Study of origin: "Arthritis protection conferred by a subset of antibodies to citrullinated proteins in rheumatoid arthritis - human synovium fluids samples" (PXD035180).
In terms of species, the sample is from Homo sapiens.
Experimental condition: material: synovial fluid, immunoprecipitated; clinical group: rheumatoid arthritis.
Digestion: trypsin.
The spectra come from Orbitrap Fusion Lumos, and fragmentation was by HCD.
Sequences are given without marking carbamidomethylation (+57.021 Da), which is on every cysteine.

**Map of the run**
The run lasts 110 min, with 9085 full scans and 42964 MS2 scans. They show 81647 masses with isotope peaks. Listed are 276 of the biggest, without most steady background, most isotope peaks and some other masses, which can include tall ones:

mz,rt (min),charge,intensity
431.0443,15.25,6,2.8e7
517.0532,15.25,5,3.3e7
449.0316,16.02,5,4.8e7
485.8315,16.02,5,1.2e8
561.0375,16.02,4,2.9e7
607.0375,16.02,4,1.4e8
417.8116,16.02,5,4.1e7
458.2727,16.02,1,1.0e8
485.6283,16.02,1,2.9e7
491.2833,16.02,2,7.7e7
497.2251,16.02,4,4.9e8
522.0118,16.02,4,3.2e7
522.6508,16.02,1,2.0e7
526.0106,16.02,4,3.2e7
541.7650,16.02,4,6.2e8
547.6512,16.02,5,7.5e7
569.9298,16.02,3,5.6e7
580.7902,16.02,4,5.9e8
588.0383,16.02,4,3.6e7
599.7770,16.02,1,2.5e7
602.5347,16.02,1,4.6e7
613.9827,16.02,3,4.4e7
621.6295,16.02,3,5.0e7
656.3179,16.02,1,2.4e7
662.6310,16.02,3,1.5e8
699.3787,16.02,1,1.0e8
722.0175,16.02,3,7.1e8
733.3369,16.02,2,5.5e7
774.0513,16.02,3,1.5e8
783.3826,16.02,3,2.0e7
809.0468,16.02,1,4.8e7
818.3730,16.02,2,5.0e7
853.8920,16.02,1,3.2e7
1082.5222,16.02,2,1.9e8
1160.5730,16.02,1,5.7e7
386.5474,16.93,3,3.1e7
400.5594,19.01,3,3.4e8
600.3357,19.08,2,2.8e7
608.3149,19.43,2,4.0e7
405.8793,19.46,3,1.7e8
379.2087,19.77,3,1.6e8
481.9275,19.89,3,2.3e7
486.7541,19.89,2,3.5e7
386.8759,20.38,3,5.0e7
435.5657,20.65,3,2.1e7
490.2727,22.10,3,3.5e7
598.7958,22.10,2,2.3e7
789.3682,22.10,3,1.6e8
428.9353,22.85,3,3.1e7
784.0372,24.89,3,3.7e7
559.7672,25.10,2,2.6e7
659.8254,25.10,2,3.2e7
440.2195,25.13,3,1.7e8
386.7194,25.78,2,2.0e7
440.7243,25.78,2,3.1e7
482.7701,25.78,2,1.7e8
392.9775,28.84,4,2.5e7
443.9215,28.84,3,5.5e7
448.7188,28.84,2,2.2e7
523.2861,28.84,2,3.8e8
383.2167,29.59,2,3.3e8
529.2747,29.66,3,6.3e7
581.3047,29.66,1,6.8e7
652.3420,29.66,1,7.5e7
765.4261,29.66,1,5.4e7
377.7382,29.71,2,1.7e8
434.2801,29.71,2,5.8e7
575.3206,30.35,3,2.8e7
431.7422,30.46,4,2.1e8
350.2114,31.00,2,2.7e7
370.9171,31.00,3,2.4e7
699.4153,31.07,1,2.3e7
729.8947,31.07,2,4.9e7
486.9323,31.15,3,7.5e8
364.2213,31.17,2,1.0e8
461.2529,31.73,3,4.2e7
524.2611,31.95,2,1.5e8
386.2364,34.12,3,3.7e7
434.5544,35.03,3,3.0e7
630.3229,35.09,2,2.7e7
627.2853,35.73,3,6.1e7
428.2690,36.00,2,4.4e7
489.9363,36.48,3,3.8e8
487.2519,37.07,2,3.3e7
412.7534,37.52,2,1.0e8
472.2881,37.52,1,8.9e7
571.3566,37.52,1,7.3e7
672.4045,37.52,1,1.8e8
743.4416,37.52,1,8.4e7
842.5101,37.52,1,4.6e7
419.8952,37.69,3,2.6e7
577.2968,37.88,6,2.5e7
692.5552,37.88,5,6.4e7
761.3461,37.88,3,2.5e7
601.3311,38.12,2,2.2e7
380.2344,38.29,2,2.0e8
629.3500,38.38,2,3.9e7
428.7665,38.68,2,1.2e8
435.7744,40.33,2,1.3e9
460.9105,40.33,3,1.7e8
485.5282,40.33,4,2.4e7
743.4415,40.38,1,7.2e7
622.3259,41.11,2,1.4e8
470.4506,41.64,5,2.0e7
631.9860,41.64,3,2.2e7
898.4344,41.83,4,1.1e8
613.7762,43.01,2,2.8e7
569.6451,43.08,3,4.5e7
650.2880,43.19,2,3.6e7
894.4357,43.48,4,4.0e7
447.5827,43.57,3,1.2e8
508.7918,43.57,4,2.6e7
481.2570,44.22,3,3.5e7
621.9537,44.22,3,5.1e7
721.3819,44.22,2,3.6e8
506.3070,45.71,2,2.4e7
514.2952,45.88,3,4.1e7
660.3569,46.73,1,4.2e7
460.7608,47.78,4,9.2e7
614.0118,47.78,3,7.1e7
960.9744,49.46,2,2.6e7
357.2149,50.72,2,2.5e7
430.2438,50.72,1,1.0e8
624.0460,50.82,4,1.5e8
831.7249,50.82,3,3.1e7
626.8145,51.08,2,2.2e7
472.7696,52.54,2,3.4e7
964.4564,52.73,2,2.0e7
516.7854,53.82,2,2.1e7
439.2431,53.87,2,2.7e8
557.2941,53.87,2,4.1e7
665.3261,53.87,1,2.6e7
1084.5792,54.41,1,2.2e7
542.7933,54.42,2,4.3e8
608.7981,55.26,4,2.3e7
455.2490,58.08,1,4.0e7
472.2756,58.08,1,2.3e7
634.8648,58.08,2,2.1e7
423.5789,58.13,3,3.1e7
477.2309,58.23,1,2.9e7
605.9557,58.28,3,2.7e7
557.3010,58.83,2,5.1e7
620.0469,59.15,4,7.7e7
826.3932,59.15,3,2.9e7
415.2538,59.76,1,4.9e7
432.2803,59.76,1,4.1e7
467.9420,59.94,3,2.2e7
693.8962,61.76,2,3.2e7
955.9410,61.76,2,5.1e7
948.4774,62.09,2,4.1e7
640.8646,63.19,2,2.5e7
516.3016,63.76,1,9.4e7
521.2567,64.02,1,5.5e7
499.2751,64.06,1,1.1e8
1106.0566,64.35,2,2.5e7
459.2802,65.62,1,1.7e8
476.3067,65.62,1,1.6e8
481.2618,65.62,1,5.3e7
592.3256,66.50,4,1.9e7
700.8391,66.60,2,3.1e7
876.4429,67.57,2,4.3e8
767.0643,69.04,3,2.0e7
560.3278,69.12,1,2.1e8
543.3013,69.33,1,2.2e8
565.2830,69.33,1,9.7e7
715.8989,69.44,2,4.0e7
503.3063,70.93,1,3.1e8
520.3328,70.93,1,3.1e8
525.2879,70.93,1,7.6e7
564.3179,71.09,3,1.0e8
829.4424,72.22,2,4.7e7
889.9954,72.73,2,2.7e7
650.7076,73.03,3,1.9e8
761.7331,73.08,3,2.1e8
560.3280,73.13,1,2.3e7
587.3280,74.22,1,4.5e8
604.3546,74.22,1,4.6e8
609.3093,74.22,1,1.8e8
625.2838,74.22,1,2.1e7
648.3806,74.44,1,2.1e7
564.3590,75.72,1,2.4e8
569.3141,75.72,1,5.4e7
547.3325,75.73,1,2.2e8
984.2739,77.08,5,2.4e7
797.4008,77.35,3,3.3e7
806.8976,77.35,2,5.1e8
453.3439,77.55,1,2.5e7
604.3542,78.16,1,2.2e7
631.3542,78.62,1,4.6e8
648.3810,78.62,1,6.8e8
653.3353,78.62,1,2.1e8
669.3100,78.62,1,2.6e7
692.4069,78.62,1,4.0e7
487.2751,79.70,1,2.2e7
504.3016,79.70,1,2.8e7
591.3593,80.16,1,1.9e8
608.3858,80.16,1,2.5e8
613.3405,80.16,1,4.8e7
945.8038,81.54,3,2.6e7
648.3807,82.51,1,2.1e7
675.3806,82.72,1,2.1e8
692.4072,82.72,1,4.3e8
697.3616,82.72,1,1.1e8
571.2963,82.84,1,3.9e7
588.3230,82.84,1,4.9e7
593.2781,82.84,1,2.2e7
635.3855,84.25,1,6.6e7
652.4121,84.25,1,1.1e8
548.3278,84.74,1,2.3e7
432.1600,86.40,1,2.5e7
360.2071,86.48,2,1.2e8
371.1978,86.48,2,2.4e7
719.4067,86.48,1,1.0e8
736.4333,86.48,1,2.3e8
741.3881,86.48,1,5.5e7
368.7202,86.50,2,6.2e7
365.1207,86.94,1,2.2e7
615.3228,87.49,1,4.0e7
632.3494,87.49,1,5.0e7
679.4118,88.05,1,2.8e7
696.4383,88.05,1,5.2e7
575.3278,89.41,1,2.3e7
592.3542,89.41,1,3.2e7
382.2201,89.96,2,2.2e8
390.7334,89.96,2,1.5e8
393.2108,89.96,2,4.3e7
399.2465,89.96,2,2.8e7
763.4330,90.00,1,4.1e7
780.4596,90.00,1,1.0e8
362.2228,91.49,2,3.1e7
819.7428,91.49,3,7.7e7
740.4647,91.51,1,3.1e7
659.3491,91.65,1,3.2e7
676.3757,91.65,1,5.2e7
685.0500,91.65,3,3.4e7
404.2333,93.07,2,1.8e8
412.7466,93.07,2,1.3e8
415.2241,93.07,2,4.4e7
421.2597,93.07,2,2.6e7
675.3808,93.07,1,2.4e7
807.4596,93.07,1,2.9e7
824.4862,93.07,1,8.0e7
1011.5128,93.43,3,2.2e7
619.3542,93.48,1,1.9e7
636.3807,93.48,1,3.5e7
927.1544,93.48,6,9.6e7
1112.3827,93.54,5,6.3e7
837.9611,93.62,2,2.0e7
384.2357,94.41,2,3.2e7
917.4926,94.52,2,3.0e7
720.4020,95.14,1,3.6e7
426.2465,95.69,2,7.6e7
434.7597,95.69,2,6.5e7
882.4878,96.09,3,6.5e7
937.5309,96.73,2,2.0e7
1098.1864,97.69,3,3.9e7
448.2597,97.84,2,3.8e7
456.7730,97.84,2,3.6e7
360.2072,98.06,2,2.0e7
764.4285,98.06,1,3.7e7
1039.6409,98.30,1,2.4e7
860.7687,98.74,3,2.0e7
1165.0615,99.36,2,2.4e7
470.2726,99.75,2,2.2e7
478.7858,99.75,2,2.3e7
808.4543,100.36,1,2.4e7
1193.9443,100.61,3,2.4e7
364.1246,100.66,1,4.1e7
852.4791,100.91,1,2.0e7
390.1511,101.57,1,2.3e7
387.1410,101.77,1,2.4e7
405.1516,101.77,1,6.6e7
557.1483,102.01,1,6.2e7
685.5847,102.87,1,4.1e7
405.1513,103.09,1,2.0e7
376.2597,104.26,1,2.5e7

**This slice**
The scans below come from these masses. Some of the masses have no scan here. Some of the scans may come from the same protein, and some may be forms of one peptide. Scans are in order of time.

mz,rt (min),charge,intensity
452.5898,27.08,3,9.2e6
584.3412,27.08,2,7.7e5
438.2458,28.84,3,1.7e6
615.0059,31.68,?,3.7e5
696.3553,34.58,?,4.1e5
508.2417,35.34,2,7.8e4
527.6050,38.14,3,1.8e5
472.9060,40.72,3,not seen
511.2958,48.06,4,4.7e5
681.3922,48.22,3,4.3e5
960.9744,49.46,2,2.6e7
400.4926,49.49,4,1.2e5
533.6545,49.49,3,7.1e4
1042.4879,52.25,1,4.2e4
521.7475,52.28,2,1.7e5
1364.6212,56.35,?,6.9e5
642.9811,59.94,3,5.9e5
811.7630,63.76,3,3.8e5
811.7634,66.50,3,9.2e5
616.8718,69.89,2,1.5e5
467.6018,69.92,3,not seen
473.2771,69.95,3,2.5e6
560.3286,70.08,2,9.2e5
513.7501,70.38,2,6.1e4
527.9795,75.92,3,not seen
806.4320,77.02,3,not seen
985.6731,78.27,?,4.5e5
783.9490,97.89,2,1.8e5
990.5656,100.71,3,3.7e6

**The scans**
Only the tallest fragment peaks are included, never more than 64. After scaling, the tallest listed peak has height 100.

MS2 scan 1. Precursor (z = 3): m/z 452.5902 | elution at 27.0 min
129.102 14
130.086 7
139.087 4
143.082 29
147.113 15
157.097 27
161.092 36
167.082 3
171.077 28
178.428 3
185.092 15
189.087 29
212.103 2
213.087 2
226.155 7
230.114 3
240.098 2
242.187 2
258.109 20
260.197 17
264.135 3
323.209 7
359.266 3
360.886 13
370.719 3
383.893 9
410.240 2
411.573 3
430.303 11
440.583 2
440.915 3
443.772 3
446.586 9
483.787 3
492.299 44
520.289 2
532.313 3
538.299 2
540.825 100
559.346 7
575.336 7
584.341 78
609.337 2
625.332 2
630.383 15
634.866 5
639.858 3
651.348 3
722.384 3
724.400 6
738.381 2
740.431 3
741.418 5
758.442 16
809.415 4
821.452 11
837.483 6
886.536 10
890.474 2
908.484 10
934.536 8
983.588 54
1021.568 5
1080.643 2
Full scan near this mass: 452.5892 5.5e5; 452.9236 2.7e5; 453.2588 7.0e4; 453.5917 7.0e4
Possible peptides:
1. STSPPKQAEAVLK, probability 99%
Source protein: Apolipoprotein B-100 (APOB, P04114)
Explained peaks:
  540.825 y10++
  584.341 y11++
  983.588 y9+
  492.299 y9++
  161.092 a2+
  189.087 b2+
  171.077 b2-H2O+
  157.097 int. SP-CO
  258.109 b3-H2O+
  260.197 y2+
  758.442 y7+
  630.383 y6+
  147.113 y1+
  185.092 int. SP
  129.102 y1-H2O+
  360.886 y10+++
  430.303 y4+
  886.536 y8+
  446.586 parent-H2O+++
  559.346 y5+
  130.086 y1-NH3+
  226.155 int. PK
  575.336 y11-H2O++
  323.209 int. PPK
  634.866 y12++
  741.418 y7-NH3+
  167.082 int. SP-H2O
  359.266 y3+
  532.313 y10-NH3++
  443.772 y8++
  740.431 y7-H2O+
  483.787 y9-NH3++
  370.719 y7-H2O++
  651.348 int. PPKQAE
  242.187 y2-H2O+
  410.240 int. SPPK
  625.332 int. PKQAEA
  1080.643 y10+

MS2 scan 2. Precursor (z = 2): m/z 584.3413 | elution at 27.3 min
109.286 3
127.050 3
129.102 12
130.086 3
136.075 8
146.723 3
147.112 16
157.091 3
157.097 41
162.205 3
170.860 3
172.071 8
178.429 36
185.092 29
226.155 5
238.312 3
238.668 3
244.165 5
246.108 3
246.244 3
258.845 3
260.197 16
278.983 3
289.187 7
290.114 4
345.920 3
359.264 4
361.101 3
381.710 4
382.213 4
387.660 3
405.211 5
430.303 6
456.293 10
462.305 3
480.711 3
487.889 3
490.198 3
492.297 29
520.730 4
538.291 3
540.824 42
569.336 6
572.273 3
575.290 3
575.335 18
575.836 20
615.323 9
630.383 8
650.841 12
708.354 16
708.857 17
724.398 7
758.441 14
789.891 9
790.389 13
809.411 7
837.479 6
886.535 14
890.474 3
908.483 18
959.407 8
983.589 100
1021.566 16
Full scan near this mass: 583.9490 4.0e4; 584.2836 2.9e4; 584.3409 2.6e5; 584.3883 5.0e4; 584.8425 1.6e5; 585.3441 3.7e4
Relative to scan 1, the neutral mass is about 188.08 Da lighter. The two peak together, so the shorter may have broken off the longer in the ion source. Recurring here: that scan's y3+, y4+, y6+, y7+, y8+, y9+, y9++ and y10++.
Possible peptides:
1. SPPKQAEAVLK, probability 99%
Source protein: Apolipoprotein B-100 (APOB, P04114)
Explained peaks:
  983.589 y9+
  540.824 y10++
  157.097 a2+
  492.297 y9++
  185.092 b2+
  575.836 parent-H2O++ isotope
  908.483 b9+
  575.335 parent-H2O++
  260.197 y2+
  1021.566 b10+
  147.112 y1+
  758.441 y7+
  886.535 y8+
  129.102 y1-H2O+
  630.383 y6+
  809.411 b8+
  430.303 y4+
  226.155 int. PK
  405.211 b8++
  359.264 y3+
  890.474 b9-H2O+
  130.086 y1-NH3+

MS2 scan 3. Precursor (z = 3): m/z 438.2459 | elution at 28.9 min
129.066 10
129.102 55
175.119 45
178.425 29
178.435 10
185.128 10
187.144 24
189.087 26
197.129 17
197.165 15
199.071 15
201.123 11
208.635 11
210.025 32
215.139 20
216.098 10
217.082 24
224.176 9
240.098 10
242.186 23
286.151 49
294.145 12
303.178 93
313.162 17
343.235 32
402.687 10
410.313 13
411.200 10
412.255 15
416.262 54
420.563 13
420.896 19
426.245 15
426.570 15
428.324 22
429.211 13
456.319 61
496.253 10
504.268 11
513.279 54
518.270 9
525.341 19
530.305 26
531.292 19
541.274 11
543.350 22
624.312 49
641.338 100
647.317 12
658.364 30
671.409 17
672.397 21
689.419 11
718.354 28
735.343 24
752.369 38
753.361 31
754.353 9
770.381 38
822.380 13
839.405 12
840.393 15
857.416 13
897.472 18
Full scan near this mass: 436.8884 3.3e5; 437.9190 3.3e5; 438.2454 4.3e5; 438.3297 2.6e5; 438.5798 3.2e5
Possible peptides:
1. KLTISEQN(-17.03)IQR, probability 70%
2. KLTISEQ(-17.03)NIQR, probability 5%
The site of the modification is ambiguous.
Source protein: Apolipoprotein B-100 (APOB, P04114), if the peptide is right
Explained peaks, assuming the first:
  641.338 y5+
  303.178 y2+
  456.319 b4+
  513.279 y4+
  416.262 y3+
  624.312 y5-NH3+
  286.151 y2-NH3+
  175.119 y1+
  770.381 y6+
  752.369 y6-H2O+
  343.235 b3+
  753.361 y6-NH3+
  189.087 int. SE-CO
  217.082 int. SE
  187.144 int. LT-CO
  242.186 b2+
  428.324 a4+
  543.350 b5+
  672.397 b6+
  215.139 int. LT
  525.341 b5-H2O+
  897.472 b8+
  197.129 int. LT-H2O
  199.071 int. SE-H2O
  840.393 y7-NH3+
  429.211 y7++
  857.416 y7+
  839.405 y7-H2O+
  208.635 y3++
  201.123 int. IS
  496.253 y4-NH3+
  224.176 b2-H2O+

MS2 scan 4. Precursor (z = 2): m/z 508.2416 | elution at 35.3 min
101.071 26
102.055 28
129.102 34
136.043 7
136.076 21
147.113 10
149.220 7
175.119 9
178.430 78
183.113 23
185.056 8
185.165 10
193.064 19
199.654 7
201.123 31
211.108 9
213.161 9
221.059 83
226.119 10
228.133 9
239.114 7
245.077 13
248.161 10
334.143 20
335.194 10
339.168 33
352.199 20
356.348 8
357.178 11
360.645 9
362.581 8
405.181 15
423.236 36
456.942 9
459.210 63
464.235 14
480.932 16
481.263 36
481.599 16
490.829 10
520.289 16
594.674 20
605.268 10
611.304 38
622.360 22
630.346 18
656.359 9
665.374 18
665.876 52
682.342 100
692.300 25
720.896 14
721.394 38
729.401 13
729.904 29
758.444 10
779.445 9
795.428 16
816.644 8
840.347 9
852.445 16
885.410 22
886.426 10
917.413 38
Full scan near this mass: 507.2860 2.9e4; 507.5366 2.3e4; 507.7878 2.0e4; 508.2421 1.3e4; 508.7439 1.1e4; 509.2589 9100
Possible peptides:
1. M(+31.99)GLAFESTK, probability 90%
Source protein: Apolipoprotein B-100 (APOB, P04114)
Explained peaks:
  682.342 y6+
  221.059 b2+
  611.304 y5+
  129.102 y1-H2O+
  102.055 imm(E)
  334.143 b3+
  193.064 a2+
  795.428 y7+
  852.445 y8+
  405.181 b4+
  464.235 y4+
  248.161 y2+
  335.194 y3+
  147.113 y1+
  136.043 a1+

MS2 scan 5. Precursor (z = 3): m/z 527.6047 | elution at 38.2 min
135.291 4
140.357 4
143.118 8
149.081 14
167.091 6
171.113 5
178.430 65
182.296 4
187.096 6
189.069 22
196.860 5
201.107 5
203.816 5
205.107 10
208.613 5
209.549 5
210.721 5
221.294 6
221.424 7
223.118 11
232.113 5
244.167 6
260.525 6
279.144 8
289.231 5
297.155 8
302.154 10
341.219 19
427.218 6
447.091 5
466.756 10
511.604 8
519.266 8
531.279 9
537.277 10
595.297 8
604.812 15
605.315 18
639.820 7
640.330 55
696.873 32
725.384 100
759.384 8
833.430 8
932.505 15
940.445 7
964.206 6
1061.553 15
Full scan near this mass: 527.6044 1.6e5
Possible peptides:
1. MGLAFESTKSTSPPK, probability 99%
Source protein: Apolipoprotein B-100 (APOB, P04114)
Explained peaks:
  725.384 y14++
  640.330 y12++
  696.873 y13++
  189.069 b2+
  341.219 y3+
  605.315 y11++ isotope
  604.812 y11++
  1061.553 y10+
  932.505 y9+
  302.154 b3+
  466.756 y9++
  531.279 y10++
  244.167 y2+
  171.113 y3++

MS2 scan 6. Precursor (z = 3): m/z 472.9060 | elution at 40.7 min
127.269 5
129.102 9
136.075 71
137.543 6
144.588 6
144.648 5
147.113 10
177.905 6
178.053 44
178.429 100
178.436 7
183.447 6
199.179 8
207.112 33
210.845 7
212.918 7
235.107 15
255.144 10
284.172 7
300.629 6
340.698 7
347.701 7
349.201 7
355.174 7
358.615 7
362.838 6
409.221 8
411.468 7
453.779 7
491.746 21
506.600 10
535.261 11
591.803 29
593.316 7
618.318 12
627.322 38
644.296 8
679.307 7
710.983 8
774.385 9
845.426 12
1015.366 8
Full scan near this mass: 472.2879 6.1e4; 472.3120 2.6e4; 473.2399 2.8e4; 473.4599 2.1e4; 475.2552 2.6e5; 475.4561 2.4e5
Possible peptides:
1. YALSHAVNNYHK, probability 99%
Source protein: Apolipoprotein B-100 (APOB, P04114)
Explained peaks:
  136.075 imm(Y)
  627.322 y11++
  207.112 a2+
  591.803 y10++
  491.746 y8++
  235.107 b2+
  845.426 y7+
  618.318 y11-H2O++
  535.261 y9++
  147.113 y1+
  774.385 y6+
  129.102 y1-H2O+
  409.221 int. ALSH
  284.172 y2+

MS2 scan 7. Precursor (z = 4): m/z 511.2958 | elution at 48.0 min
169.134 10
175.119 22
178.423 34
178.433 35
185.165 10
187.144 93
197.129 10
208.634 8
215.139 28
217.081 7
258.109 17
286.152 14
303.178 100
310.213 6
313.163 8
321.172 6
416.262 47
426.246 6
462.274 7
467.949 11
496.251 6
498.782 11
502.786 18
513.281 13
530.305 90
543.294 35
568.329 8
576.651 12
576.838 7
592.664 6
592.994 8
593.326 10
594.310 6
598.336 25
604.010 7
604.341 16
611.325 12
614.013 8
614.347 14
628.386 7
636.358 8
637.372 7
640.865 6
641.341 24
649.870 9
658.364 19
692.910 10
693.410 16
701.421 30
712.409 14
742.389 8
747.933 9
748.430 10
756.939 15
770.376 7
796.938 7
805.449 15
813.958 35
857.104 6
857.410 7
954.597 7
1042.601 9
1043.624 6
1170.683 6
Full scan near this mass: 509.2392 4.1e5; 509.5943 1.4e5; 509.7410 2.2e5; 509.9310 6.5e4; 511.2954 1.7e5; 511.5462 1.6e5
Possible peptides:
1. TLQELKKLTISEQNIQR, probability 99%
Source protein: Apolipoprotein B-100 (APOB, P04114)
Explained peaks:
  303.178 y2+
  187.144 a2+
  530.305 y4+
  416.262 y3+
  813.958 b14++
  215.139 b2+
  641.341 y5-NH3+
  175.119 y1+
  658.364 y5+
  258.109 int. QE
  693.410 b12++ isotope
  756.939 b13++
  805.449 b14-NH3++
  286.152 y2-NH3+
  513.281 y4-NH3+
  748.430 b13-NH3++
  197.129 b2-H2O+
  692.910 b12++
  747.933 b13-H2O++
  208.634 y3++
  217.081 int. SE
  628.386 b11++
  770.376 y6-NH3+
  954.597 b8+
  857.410 y7-NH3+
  462.274 b12+++
  321.172 y5-NH3++

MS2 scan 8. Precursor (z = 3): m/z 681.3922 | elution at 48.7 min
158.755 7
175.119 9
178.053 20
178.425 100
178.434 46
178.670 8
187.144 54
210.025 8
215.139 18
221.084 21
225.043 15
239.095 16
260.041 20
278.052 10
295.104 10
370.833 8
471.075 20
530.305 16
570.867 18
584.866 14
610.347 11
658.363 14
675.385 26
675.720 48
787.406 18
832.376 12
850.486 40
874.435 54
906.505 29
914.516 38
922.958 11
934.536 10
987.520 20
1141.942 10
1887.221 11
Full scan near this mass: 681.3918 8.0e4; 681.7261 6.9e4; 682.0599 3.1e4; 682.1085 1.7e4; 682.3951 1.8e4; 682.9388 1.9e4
Same neutral mass as scan 7, in a different charge state. Recurring here: that scan's b2+, y1+, y4+ and y5+.
Possible peptides:
1. TLQELKKLTISEQNIQR, probability 99%
Source protein: Apolipoprotein B-100 (APOB, P04114)
Explained peaks:
  874.435 y7+
  187.144 a2+
  675.720 parent-NH3+++
  850.486 y14++
  914.516 y15++
  675.385 parent-H2O+++
  987.520 y8+
  787.406 y6+
  215.139 b2+
  530.305 y4+
  584.866 b10++
  658.363 y5+
  934.536 b16++
  175.119 y1+

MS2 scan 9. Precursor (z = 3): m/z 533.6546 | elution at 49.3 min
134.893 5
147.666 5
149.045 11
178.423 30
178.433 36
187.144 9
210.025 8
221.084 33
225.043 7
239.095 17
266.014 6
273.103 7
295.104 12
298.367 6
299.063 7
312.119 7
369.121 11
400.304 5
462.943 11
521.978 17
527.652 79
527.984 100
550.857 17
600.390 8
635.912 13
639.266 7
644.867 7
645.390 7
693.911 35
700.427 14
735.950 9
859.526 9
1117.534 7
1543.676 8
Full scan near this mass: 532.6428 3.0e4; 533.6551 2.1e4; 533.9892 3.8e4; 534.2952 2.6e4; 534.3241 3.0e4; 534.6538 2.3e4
Possible peptides:
1. QAEAVLKTLQELKK, probability 99%
Source protein: Apolipoprotein B-100 (APOB, P04114)
Explained peaks:
  527.984 parent-NH3+++
  527.652 parent-H2O+++
  550.857 y9++
  700.427 y12++
  635.912 y11++
  735.950 y13++
  859.526 y7+
  600.390 y10++
  645.390 y5+
  312.119 b3-NH3+

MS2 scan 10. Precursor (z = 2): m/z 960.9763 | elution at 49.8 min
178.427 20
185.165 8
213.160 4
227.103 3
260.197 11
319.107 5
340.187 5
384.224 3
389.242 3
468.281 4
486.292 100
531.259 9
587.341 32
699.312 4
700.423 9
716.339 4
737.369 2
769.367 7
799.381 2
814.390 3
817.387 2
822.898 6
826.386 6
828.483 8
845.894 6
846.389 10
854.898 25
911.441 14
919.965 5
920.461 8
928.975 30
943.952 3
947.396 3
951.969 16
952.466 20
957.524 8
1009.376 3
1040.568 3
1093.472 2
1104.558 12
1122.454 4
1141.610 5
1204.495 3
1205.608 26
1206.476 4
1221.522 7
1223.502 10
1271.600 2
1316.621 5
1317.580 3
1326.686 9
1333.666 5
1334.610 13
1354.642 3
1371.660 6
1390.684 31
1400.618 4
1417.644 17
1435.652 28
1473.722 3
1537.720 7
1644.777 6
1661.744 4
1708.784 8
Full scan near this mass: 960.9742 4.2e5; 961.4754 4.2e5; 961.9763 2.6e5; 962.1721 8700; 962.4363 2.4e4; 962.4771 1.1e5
Possible peptides:
1. VIGNM(+15.99)GQTM(+15.99)EQLTPELK, probability 99%
Source protein: Apolipoprotein B-100 (APOB, P04114)
Explained peaks:
  486.292 y4+
  587.341 y5+
  1390.684 y12+
  928.975 parent-CH4SO++
  1435.652 b13+
  1205.608 y10+
  854.898 y15++
  952.466 parent-NH3++
  1417.644 b13-H2O+
  951.969 parent-H2O++
  911.441 y16++
  1334.610 b12+
  1104.558 y9+
  260.197 y2+
  846.389 y15-NH3++
  1326.686 y12-CH4SO+
  700.423 y6+
  531.259 b5+
  957.524 y8+
  1708.784 y15+
  828.483 y7+
  185.165 a2+
  1537.720 y13+
  769.367 y13++
  1221.522 b11+
  1371.660 b13-CH4SO+
  822.898 y15-CH4SO++
  845.894 y15-H2O++
  826.386 y14++
  1141.610 y10-CH4SO+
  340.187 int. PEL
  319.107 int. GNM(+15.99)
  1333.666 y11+
  213.160 b2+
  1661.744 b15+
  716.339 b7+
  699.312 b7-NH3+
  468.281 y4-H2O+
  1204.495 b11-NH3+
  1473.722 y13-CH4SO+
  389.242 y3+
  227.103 int. PE
  1317.580 b12-NH3+
  947.396 b9-NH3+
  384.224 b4+
  1040.568 y9-CH4SO+
  1093.472 b10+
  737.369 y13-CH4SO++
  799.381 b8-H2O+
  817.387 b8+

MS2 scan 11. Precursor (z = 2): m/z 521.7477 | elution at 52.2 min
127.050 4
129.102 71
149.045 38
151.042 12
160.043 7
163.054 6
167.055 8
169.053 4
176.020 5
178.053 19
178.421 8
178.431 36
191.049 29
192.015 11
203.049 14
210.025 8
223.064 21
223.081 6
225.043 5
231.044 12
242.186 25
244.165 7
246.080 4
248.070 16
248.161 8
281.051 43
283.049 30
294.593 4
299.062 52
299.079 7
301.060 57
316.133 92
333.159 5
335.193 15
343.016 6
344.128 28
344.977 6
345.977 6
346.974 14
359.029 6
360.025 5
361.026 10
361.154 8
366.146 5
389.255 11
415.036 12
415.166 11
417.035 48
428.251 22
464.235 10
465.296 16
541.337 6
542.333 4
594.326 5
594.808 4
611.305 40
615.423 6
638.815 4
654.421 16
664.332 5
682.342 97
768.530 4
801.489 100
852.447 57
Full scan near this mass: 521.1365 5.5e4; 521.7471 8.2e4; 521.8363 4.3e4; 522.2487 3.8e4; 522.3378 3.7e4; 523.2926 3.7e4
Compared with scan 4, this peptide measures about 27.01 Da heavier. Shared peaks include scan 4's y2+, y3+, y4+, y5+, y6+ and y8+. Moved by the same mass: scan 4's b2+ to 248.070, b3+ to 361.154.
Possible peptides:
1. (+43.01)-M(+15.99)GLAFESTK, probability 90%
Source protein: Apolipoprotein B-100 (APOB, P04114)
Explained peaks:
  682.342 y6+
  129.102 y1-H2O+
  852.447 y8+
  611.305 y5+
  191.049 b1+
  248.070 b2+
  335.193 y3+
  464.235 y4+
  248.161 y2+
  361.154 b3+
  163.054 a1+
  664.332 y6-H2O+
  333.159 a3+

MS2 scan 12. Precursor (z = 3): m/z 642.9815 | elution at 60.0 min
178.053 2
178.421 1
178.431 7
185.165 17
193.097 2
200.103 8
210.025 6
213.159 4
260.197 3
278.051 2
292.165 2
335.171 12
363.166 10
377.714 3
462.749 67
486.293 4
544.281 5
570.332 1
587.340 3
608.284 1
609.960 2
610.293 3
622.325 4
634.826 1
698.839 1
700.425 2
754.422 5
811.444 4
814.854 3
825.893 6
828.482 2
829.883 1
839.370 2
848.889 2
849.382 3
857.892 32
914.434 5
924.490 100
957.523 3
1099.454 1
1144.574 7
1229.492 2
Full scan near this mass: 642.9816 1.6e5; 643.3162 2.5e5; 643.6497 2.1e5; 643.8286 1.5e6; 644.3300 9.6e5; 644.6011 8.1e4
Possible peptides: unassigned

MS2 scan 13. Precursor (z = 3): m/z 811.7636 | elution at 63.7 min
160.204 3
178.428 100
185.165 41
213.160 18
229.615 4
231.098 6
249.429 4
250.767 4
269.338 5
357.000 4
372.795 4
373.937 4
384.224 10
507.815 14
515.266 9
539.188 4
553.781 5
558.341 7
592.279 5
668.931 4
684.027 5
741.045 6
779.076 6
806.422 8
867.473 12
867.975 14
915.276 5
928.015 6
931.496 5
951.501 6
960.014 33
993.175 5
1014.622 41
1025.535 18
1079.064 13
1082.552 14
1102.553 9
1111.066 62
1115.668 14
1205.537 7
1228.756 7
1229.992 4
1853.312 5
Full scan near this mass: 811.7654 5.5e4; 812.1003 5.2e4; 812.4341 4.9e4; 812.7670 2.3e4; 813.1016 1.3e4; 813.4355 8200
Relative to scan 10, the neutral mass is about 512.33 Da heavier. Recurring here: that scan's b2+ and b4+. Moved by the same mass, divided by the ion's charge: scan 10's y13++ to 1025.535 (y18++ here), y14++ to 1082.552 (y19++ here), y15++ to 1111.066 (y20++ here).
Possible peptides:
1. VIGNMGQTM(+15.99)EQLTPELKSSILK, probability 90%
Source protein: Apolipoprotein B-100 (APOB, P04114)
Explained peaks:
  1111.066 y20++
  185.165 a2+
  1014.622 y9+
  960.014 y17++
  213.160 b2+
  1025.535 y18++
  867.975 y15++ isotope
  507.815 y9++
  1115.668 y10+
  1082.552 y19++
  1079.064 y20-CH4SO++
  867.473 y15++
  384.224 b4+
  1102.553 y20-NH3++
  515.266 b5+
  558.341 y10++
  1228.756 y11+
  1205.537 b11+
  741.045 y20+++
  928.015 y17-CH4SO++
  951.501 y17-NH3++
  931.496 y16++

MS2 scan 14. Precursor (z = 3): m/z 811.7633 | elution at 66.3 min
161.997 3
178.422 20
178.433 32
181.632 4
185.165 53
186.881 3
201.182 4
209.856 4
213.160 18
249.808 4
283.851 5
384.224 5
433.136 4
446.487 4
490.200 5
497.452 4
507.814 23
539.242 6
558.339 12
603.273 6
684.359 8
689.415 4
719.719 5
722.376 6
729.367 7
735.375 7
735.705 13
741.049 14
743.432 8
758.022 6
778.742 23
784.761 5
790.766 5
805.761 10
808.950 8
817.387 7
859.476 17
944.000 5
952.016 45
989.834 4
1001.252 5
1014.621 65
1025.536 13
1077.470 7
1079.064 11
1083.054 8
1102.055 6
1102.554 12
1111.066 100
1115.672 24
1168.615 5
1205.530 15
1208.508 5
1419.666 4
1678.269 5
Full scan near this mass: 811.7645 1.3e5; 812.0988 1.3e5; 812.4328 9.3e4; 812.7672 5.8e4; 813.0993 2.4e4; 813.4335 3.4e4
The same precursor as scan 13, but 3 min later. A modification may sit on another residue here, which would move the fragments between the two sites. Recurring here: that scan's b11+, y9+, y9++, y10+, y10++, y18++, y20++ and y20+++.
Possible peptides:
1. VIGNM(+15.99)GQTMEQLTPELKSSILK, probability 90%
Source protein: Apolipoprotein B-100 (APOB, P04114)
Explained peaks:
  1111.066 y20++
  1014.621 y9+
  185.165 a2+
  952.016 y17++
  1115.672 y10+
  507.814 y9++
  778.742 y21+++
  213.160 b2+
  859.476 y15++
  1205.530 b11+
  741.049 y20+++
  1025.536 y18++
  558.339 y10++
  1102.554 y20-NH3++
  1079.064 y20-CH4SO++
  805.761 parent-H2O+++
  808.950 y14++
  743.432 y13++
  1077.470 b10+
  817.387 b8+
  1102.055 y20-H2O++
  384.224 b4+
  490.200 int. QTME
  1419.666 b13+

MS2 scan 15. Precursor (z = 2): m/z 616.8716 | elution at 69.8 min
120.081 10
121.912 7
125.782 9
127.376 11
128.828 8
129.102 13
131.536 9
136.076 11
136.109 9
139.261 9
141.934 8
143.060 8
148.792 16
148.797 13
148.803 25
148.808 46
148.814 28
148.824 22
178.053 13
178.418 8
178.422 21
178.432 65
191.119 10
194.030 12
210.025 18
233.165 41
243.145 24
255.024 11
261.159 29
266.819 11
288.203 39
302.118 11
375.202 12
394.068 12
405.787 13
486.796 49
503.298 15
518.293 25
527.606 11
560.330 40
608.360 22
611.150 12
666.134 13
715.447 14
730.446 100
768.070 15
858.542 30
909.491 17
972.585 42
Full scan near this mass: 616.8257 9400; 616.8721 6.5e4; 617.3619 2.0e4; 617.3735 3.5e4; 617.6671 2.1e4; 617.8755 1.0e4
Possible peptides:
1. LFNKLVTELR, probability 99%
Source protein: Apolipoprotein B-100 (APOB, P04114)
Explained peaks:
  730.446 y6+
  486.796 y8++
  972.585 y8+
  233.165 a2+
  560.330 y9++
  288.203 y2+
  858.542 y7+
  261.159 b2+
  518.293 y4+
  243.145 b2-H2O+
  608.360 parent-NH3++
  503.298 b4+
  715.447 b6+
  375.202 b3+
  120.081 imm(F)

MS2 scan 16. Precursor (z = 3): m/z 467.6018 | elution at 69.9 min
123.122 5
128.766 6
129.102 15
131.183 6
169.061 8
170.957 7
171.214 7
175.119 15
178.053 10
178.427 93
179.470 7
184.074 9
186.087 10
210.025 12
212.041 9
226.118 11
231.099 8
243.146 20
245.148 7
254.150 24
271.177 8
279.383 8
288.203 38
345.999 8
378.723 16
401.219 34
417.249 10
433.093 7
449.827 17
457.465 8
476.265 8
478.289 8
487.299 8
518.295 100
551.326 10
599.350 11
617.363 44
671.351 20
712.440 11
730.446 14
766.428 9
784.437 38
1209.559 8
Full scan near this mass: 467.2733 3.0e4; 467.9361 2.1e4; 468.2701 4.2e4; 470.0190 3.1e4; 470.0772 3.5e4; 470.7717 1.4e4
Compared with scan 15, this peptide measures about 168.05 Da heavier. Recurring here: that scan's y2+, y4+ and y6+. Moved by the same mass: that scan's b4+ to 671.351 (b6+ here).
Possible peptides:
1. ANLFN(-17.03)KLVTELR, probability 70%
Source protein: Apolipoprotein B-100 (APOB, P04114), if the peptide is right
Explained peaks:
  518.295 y4+
  617.363 y5+
  288.203 y2+
  784.437 b7+
  671.351 b6+
  175.119 y1+
  730.446 y6+
  226.118 int. N(-17.03)K
  599.350 y5-H2O+
  712.440 y6-H2O+
  186.087 b2+
  417.249 y3+
  766.428 b7-H2O+
  169.061 b2-NH3+
  231.099 int. TE
  271.177 a3+

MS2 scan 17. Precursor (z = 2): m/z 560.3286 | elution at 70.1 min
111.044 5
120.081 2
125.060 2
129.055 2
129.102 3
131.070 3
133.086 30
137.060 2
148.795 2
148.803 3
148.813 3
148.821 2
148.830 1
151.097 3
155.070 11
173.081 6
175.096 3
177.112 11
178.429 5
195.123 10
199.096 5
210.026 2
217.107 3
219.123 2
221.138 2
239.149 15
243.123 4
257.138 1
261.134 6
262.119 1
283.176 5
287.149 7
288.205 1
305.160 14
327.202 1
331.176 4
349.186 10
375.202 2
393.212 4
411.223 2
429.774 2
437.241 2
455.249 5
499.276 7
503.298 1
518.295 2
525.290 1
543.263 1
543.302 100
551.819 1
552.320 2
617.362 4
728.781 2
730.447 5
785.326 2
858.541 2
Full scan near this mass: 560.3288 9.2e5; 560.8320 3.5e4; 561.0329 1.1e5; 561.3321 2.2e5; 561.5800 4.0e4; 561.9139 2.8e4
Relative to scan 15, this peptide measures about 113.09 Da lighter. Shared peaks include scan 15's y2+, y4+, y6+ and y7+. Shifted by that mass: that scan's b3+ to 262.119 (b2+ here).
Possible peptides:
1. FNKLVTELR, probability 75%
Source protein: Apolipoprotein B-100 (APOB, P04114), if the peptide is right
Explained peaks:
  730.447 y6+
  617.362 y5+
  429.774 y7++
  858.541 y7+
  518.295 y4+
  120.081 imm(F)
  552.320 parent-NH3++ isotope
  551.819 parent-NH3++
  288.205 y2+
  503.298 b4+
  262.119 b2+

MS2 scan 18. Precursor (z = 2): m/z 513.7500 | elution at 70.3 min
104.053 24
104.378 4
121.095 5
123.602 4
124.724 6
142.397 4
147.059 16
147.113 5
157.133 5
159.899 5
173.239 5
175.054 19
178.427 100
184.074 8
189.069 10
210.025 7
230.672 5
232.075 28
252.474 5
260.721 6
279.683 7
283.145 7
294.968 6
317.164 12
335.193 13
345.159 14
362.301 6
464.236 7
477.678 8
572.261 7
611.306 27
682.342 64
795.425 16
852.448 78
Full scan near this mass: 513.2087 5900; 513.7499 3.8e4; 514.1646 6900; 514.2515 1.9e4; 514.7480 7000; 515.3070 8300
Relative to scan 11, this peptide measures about 16.00 Da lighter. Recurring here: scan 11's y3+, y4+, y5+, y6+ and y8+. Shifted by that mass: that scan's b1+ to 175.054, b2+ to 232.075, b3+ to 345.159.
Possible peptides:
1. (+43.01)-MGLAFESTK, probability 90%
Source protein: Apolipoprotein B-100 (APOB, P04114)
Explained peaks:
  852.448 y8+
  682.342 y6+
  232.075 b2+
  611.306 y5+
  104.053 imm(M)
  175.054 b1+
  147.059 a1+
  795.425 y7+
  345.159 b3+
  335.193 y3+
  317.164 a3+
  464.236 y4+
  147.113 y1+

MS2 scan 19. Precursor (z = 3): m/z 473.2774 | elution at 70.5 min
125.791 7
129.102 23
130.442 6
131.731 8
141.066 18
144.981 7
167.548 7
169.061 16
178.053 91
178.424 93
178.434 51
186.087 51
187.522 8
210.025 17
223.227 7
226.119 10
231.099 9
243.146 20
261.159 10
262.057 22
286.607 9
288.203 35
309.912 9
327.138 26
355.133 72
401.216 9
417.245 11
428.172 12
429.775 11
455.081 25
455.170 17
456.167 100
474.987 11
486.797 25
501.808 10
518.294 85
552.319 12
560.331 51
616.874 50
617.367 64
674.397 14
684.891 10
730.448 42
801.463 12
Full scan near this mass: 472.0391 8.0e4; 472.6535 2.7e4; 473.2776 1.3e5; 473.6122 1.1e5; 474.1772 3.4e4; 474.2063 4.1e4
Relative to scan 15, this peptide measures about 185.08 Da heavier. Recurring here: that scan's y2+, y4+, y6+, y8++ and y9++.
Possible peptides:
1. ANLFNKLVTELR, probability 99%
Source protein: Apolipoprotein B-100 (APOB, P04114)
Explained peaks:
  518.294 y4+
  617.367 y5+
  560.331 y9++
  186.087 b2+
  616.874 y10++
  730.448 y6+
  288.203 y2+
  486.797 y8++
  169.061 b2-NH3+
  801.463 b7+
  417.245 y3+
  429.775 y7++

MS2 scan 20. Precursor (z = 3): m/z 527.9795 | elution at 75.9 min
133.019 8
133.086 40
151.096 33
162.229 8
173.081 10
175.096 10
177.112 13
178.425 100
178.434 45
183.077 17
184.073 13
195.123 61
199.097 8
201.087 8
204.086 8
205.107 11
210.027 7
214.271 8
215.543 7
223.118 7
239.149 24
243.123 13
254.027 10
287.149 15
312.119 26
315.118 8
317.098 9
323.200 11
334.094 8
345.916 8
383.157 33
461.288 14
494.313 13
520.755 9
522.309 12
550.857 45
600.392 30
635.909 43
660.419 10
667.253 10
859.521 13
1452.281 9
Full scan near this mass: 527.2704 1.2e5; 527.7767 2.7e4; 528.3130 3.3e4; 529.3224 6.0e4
Relative to scan 9, this peptide measures about 17.03 Da lighter. The peaks in common include scan 9's y7+, y9++, y10++ and y11++.
Possible peptides:
1. (-17.03)-QAEAVLKTLQELKK, probability 99%
Source protein: Apolipoprotein B-100 (APOB, P04114)
Explained peaks:
  550.857 y9++
  635.909 y11++
  383.157 b4+
  600.392 y10++
  312.119 b3+
  183.077 b2+
  494.313 y8++
  859.521 y7+
  323.200 y5++

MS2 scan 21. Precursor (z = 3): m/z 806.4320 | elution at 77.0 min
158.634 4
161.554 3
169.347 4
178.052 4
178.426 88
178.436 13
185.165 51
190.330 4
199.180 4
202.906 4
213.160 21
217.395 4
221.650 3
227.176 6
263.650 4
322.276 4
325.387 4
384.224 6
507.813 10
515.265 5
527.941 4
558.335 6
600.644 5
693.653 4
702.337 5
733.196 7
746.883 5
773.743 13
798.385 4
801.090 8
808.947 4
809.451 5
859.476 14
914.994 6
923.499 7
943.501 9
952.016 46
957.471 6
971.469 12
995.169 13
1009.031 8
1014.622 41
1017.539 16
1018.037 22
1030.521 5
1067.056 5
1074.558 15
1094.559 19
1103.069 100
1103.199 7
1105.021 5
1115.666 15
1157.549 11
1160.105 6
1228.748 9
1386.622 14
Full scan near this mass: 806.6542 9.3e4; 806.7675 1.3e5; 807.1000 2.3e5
Compared with scan 14, the neutral mass is about 15.99 Da lighter. Shared peaks include that scan's b4+, y9+, y9++, y10+, y10++, y14++, y15++ and y17++. Moved by the same mass, divided by the ion's charge: scan 14's y18++ to 1017.539, y20++ to 1103.069.
Possible peptides:
1. VIGNMGQTMEQLTPELKSSILK, probability 90%
Source protein: Apolipoprotein B-100 (APOB, P04114)
Explained peaks:
  1103.069 y20++
  185.165 a2+
  952.016 y17++
  1014.622 y9+
  1018.037 y18++ isotope
  213.160 b2+
  1094.559 y20-NH3++
  1017.539 y18++
  1115.666 y10+
  1074.558 y19++
  1386.622 b13-NH3+
  859.476 y15++
  507.813 y9++
  1228.748 y11+
  943.501 y17-NH3++
  1009.031 y18-NH3++
  923.499 y16++
  227.176 int. IL
  914.994 y16-NH3++
  384.224 b4+
  558.335 y10++
  809.451 y14++ isotope
  515.265 b5+
  808.947 y14++
  199.180 int. IL-CO

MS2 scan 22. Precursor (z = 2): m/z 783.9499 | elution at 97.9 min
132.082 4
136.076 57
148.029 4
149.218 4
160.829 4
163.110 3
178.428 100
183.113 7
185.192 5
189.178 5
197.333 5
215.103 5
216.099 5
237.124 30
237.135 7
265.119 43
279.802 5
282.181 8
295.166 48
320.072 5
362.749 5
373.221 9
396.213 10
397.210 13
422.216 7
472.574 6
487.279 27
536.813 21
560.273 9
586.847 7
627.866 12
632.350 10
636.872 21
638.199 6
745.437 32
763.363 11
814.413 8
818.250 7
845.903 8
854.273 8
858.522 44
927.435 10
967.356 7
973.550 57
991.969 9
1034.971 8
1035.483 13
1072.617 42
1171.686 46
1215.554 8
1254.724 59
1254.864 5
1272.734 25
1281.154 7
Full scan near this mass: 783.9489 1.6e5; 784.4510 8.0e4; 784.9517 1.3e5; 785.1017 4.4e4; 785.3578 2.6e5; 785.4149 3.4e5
Possible peptides:
1. VHANPLLIDVVTYL, probability 99%
Source protein: Apolipoprotein B-100 (APOB, P04114)
Explained peaks:
  1254.724 b12-H2O+
  136.076 imm(Y)
  973.550 b9+
  295.166 y2+
  1171.686 b11+
  858.522 b8+
  265.119 int. TY
  1072.617 b10+
  745.437 b7+
  237.124 int. TY-CO
  487.279 b9++
  1272.734 b12+
  536.813 b10++
  636.872 b12++
  627.866 b12-H2O++
  632.350 b6+
  396.213 y3+
  373.221 b7++
  237.135 b2+
  422.216 b4+
  215.103 int. DV

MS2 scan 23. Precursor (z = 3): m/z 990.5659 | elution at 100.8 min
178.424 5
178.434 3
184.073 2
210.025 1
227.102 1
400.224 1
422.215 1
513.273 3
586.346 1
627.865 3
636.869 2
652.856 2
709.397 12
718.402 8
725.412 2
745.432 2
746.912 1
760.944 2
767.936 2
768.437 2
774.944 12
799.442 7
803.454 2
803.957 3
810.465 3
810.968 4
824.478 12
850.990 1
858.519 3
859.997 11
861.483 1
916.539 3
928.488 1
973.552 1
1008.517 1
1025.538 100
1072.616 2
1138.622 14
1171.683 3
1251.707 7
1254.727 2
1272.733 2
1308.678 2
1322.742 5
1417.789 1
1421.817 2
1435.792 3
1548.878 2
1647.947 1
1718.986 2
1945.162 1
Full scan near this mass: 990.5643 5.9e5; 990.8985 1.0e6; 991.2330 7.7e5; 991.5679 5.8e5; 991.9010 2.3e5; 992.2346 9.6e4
Compared with scan 22, this peptide measures about 1402.79 Da heavier. Shared peaks include scan 22's b4+, b7+, b8+, b9+, b10+, b11+, b12+ and b12++.
Possible peptides:
1. VHANPLLIDVVTYLVALIPEPSAQQLR, probability 99%
Source protein: Apolipoprotein B-100 (APOB, P04114)
Explained peaks:
  1025.538 y9+
  1138.622 y10+
  774.944 b14++
  709.397 b13-H2O++
  824.478 b15++
  859.997 b16++
  718.402 b13++
  799.442 y7+
  1251.707 y11+
  1322.742 y12+
  627.865 b12-H2O++
  1435.792 b13+
  858.519 b8+
  1171.683 b11+
  513.273 y9++
  916.539 b17++
  1254.727 b12-H2O+
  636.869 b12++
  745.432 b7+
  1072.616 b10+
  1421.817 y13+
  1548.878 b14+
  1272.733 b12+
  1718.986 b16+
  400.224 y7++
  586.346 b11++
  928.488 y8+
  422.215 b4+
  1008.517 y9-NH3+
  850.990 b16-H2O++
  973.552 b9+
  1945.162 b18+
  1417.789 b13-H2O+
  1647.947 b15+
  227.102 int. PE

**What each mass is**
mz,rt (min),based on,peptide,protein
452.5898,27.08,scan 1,STSPPKQAEAVLK,APOB
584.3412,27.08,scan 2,SPPKQAEAVLK,APOB
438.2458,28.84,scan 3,KLTISEQN(-17.03)IQR (uncertain),"APOB, if the peptide is right"
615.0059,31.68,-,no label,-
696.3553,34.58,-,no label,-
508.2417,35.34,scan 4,M(+31.99)GLAFESTK,APOB
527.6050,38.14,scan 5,MGLAFESTKSTSPPK,APOB
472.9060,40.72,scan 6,YALSHAVNNYHK,APOB
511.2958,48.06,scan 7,TLQELKKLTISEQNIQR,APOB
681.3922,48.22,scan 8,TLQELKKLTISEQNIQR,APOB
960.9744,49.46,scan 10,VIGNM(+15.99)GQTM(+15.99)EQLTPELK,APOB
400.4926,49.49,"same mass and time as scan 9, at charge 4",QAEAVLKTLQELKK,APOB
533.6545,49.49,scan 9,QAEAVLKTLQELKK,APOB
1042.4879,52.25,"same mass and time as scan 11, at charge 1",(+43.01)-M(+15.99)GLAFESTK,APOB
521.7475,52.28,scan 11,(+43.01)-M(+15.99)GLAFESTK,APOB
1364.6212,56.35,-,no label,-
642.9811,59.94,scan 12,no label,-
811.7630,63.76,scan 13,VIGNMGQTM(+15.99)EQLTPELKSSILK,APOB
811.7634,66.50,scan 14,VIGNM(+15.99)GQTMEQLTPELKSSILK,APOB
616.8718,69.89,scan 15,LFNKLVTELR,APOB
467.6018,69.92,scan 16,ANLFN(-17.03)KLVTELR (uncertain),"APOB, if the peptide is right"
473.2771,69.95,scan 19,ANLFNKLVTELR,APOB
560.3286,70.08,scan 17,FNKLVTELR (uncertain),"APOB, if the peptide is right"
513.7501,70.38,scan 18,(+43.01)-MGLAFESTK,APOB
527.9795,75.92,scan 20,(-17.03)-QAEAVLKTLQELKK,APOB
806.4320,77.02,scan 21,VIGNMGQTMEQLTPELKSSILK,APOB
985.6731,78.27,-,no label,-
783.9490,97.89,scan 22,VHANPLLIDVVTYL,APOB
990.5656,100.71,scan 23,VHANPLLIDVVTYLVALIPEPSAQQLR,APOB

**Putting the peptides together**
- Scans 1, 2, 4, 5, 6, 7, 8, 9, 10, 11, 13, 14, 15, 18, 19, 20, 21, 22 and 23: 13 peptides of Apolipoprotein B-100 (APOB, P04114). These scans cover residues 306-356, 401-427, 443-454 and 491-512 of its 4563 residues. Scans 3, 16 and 17 may belong here too.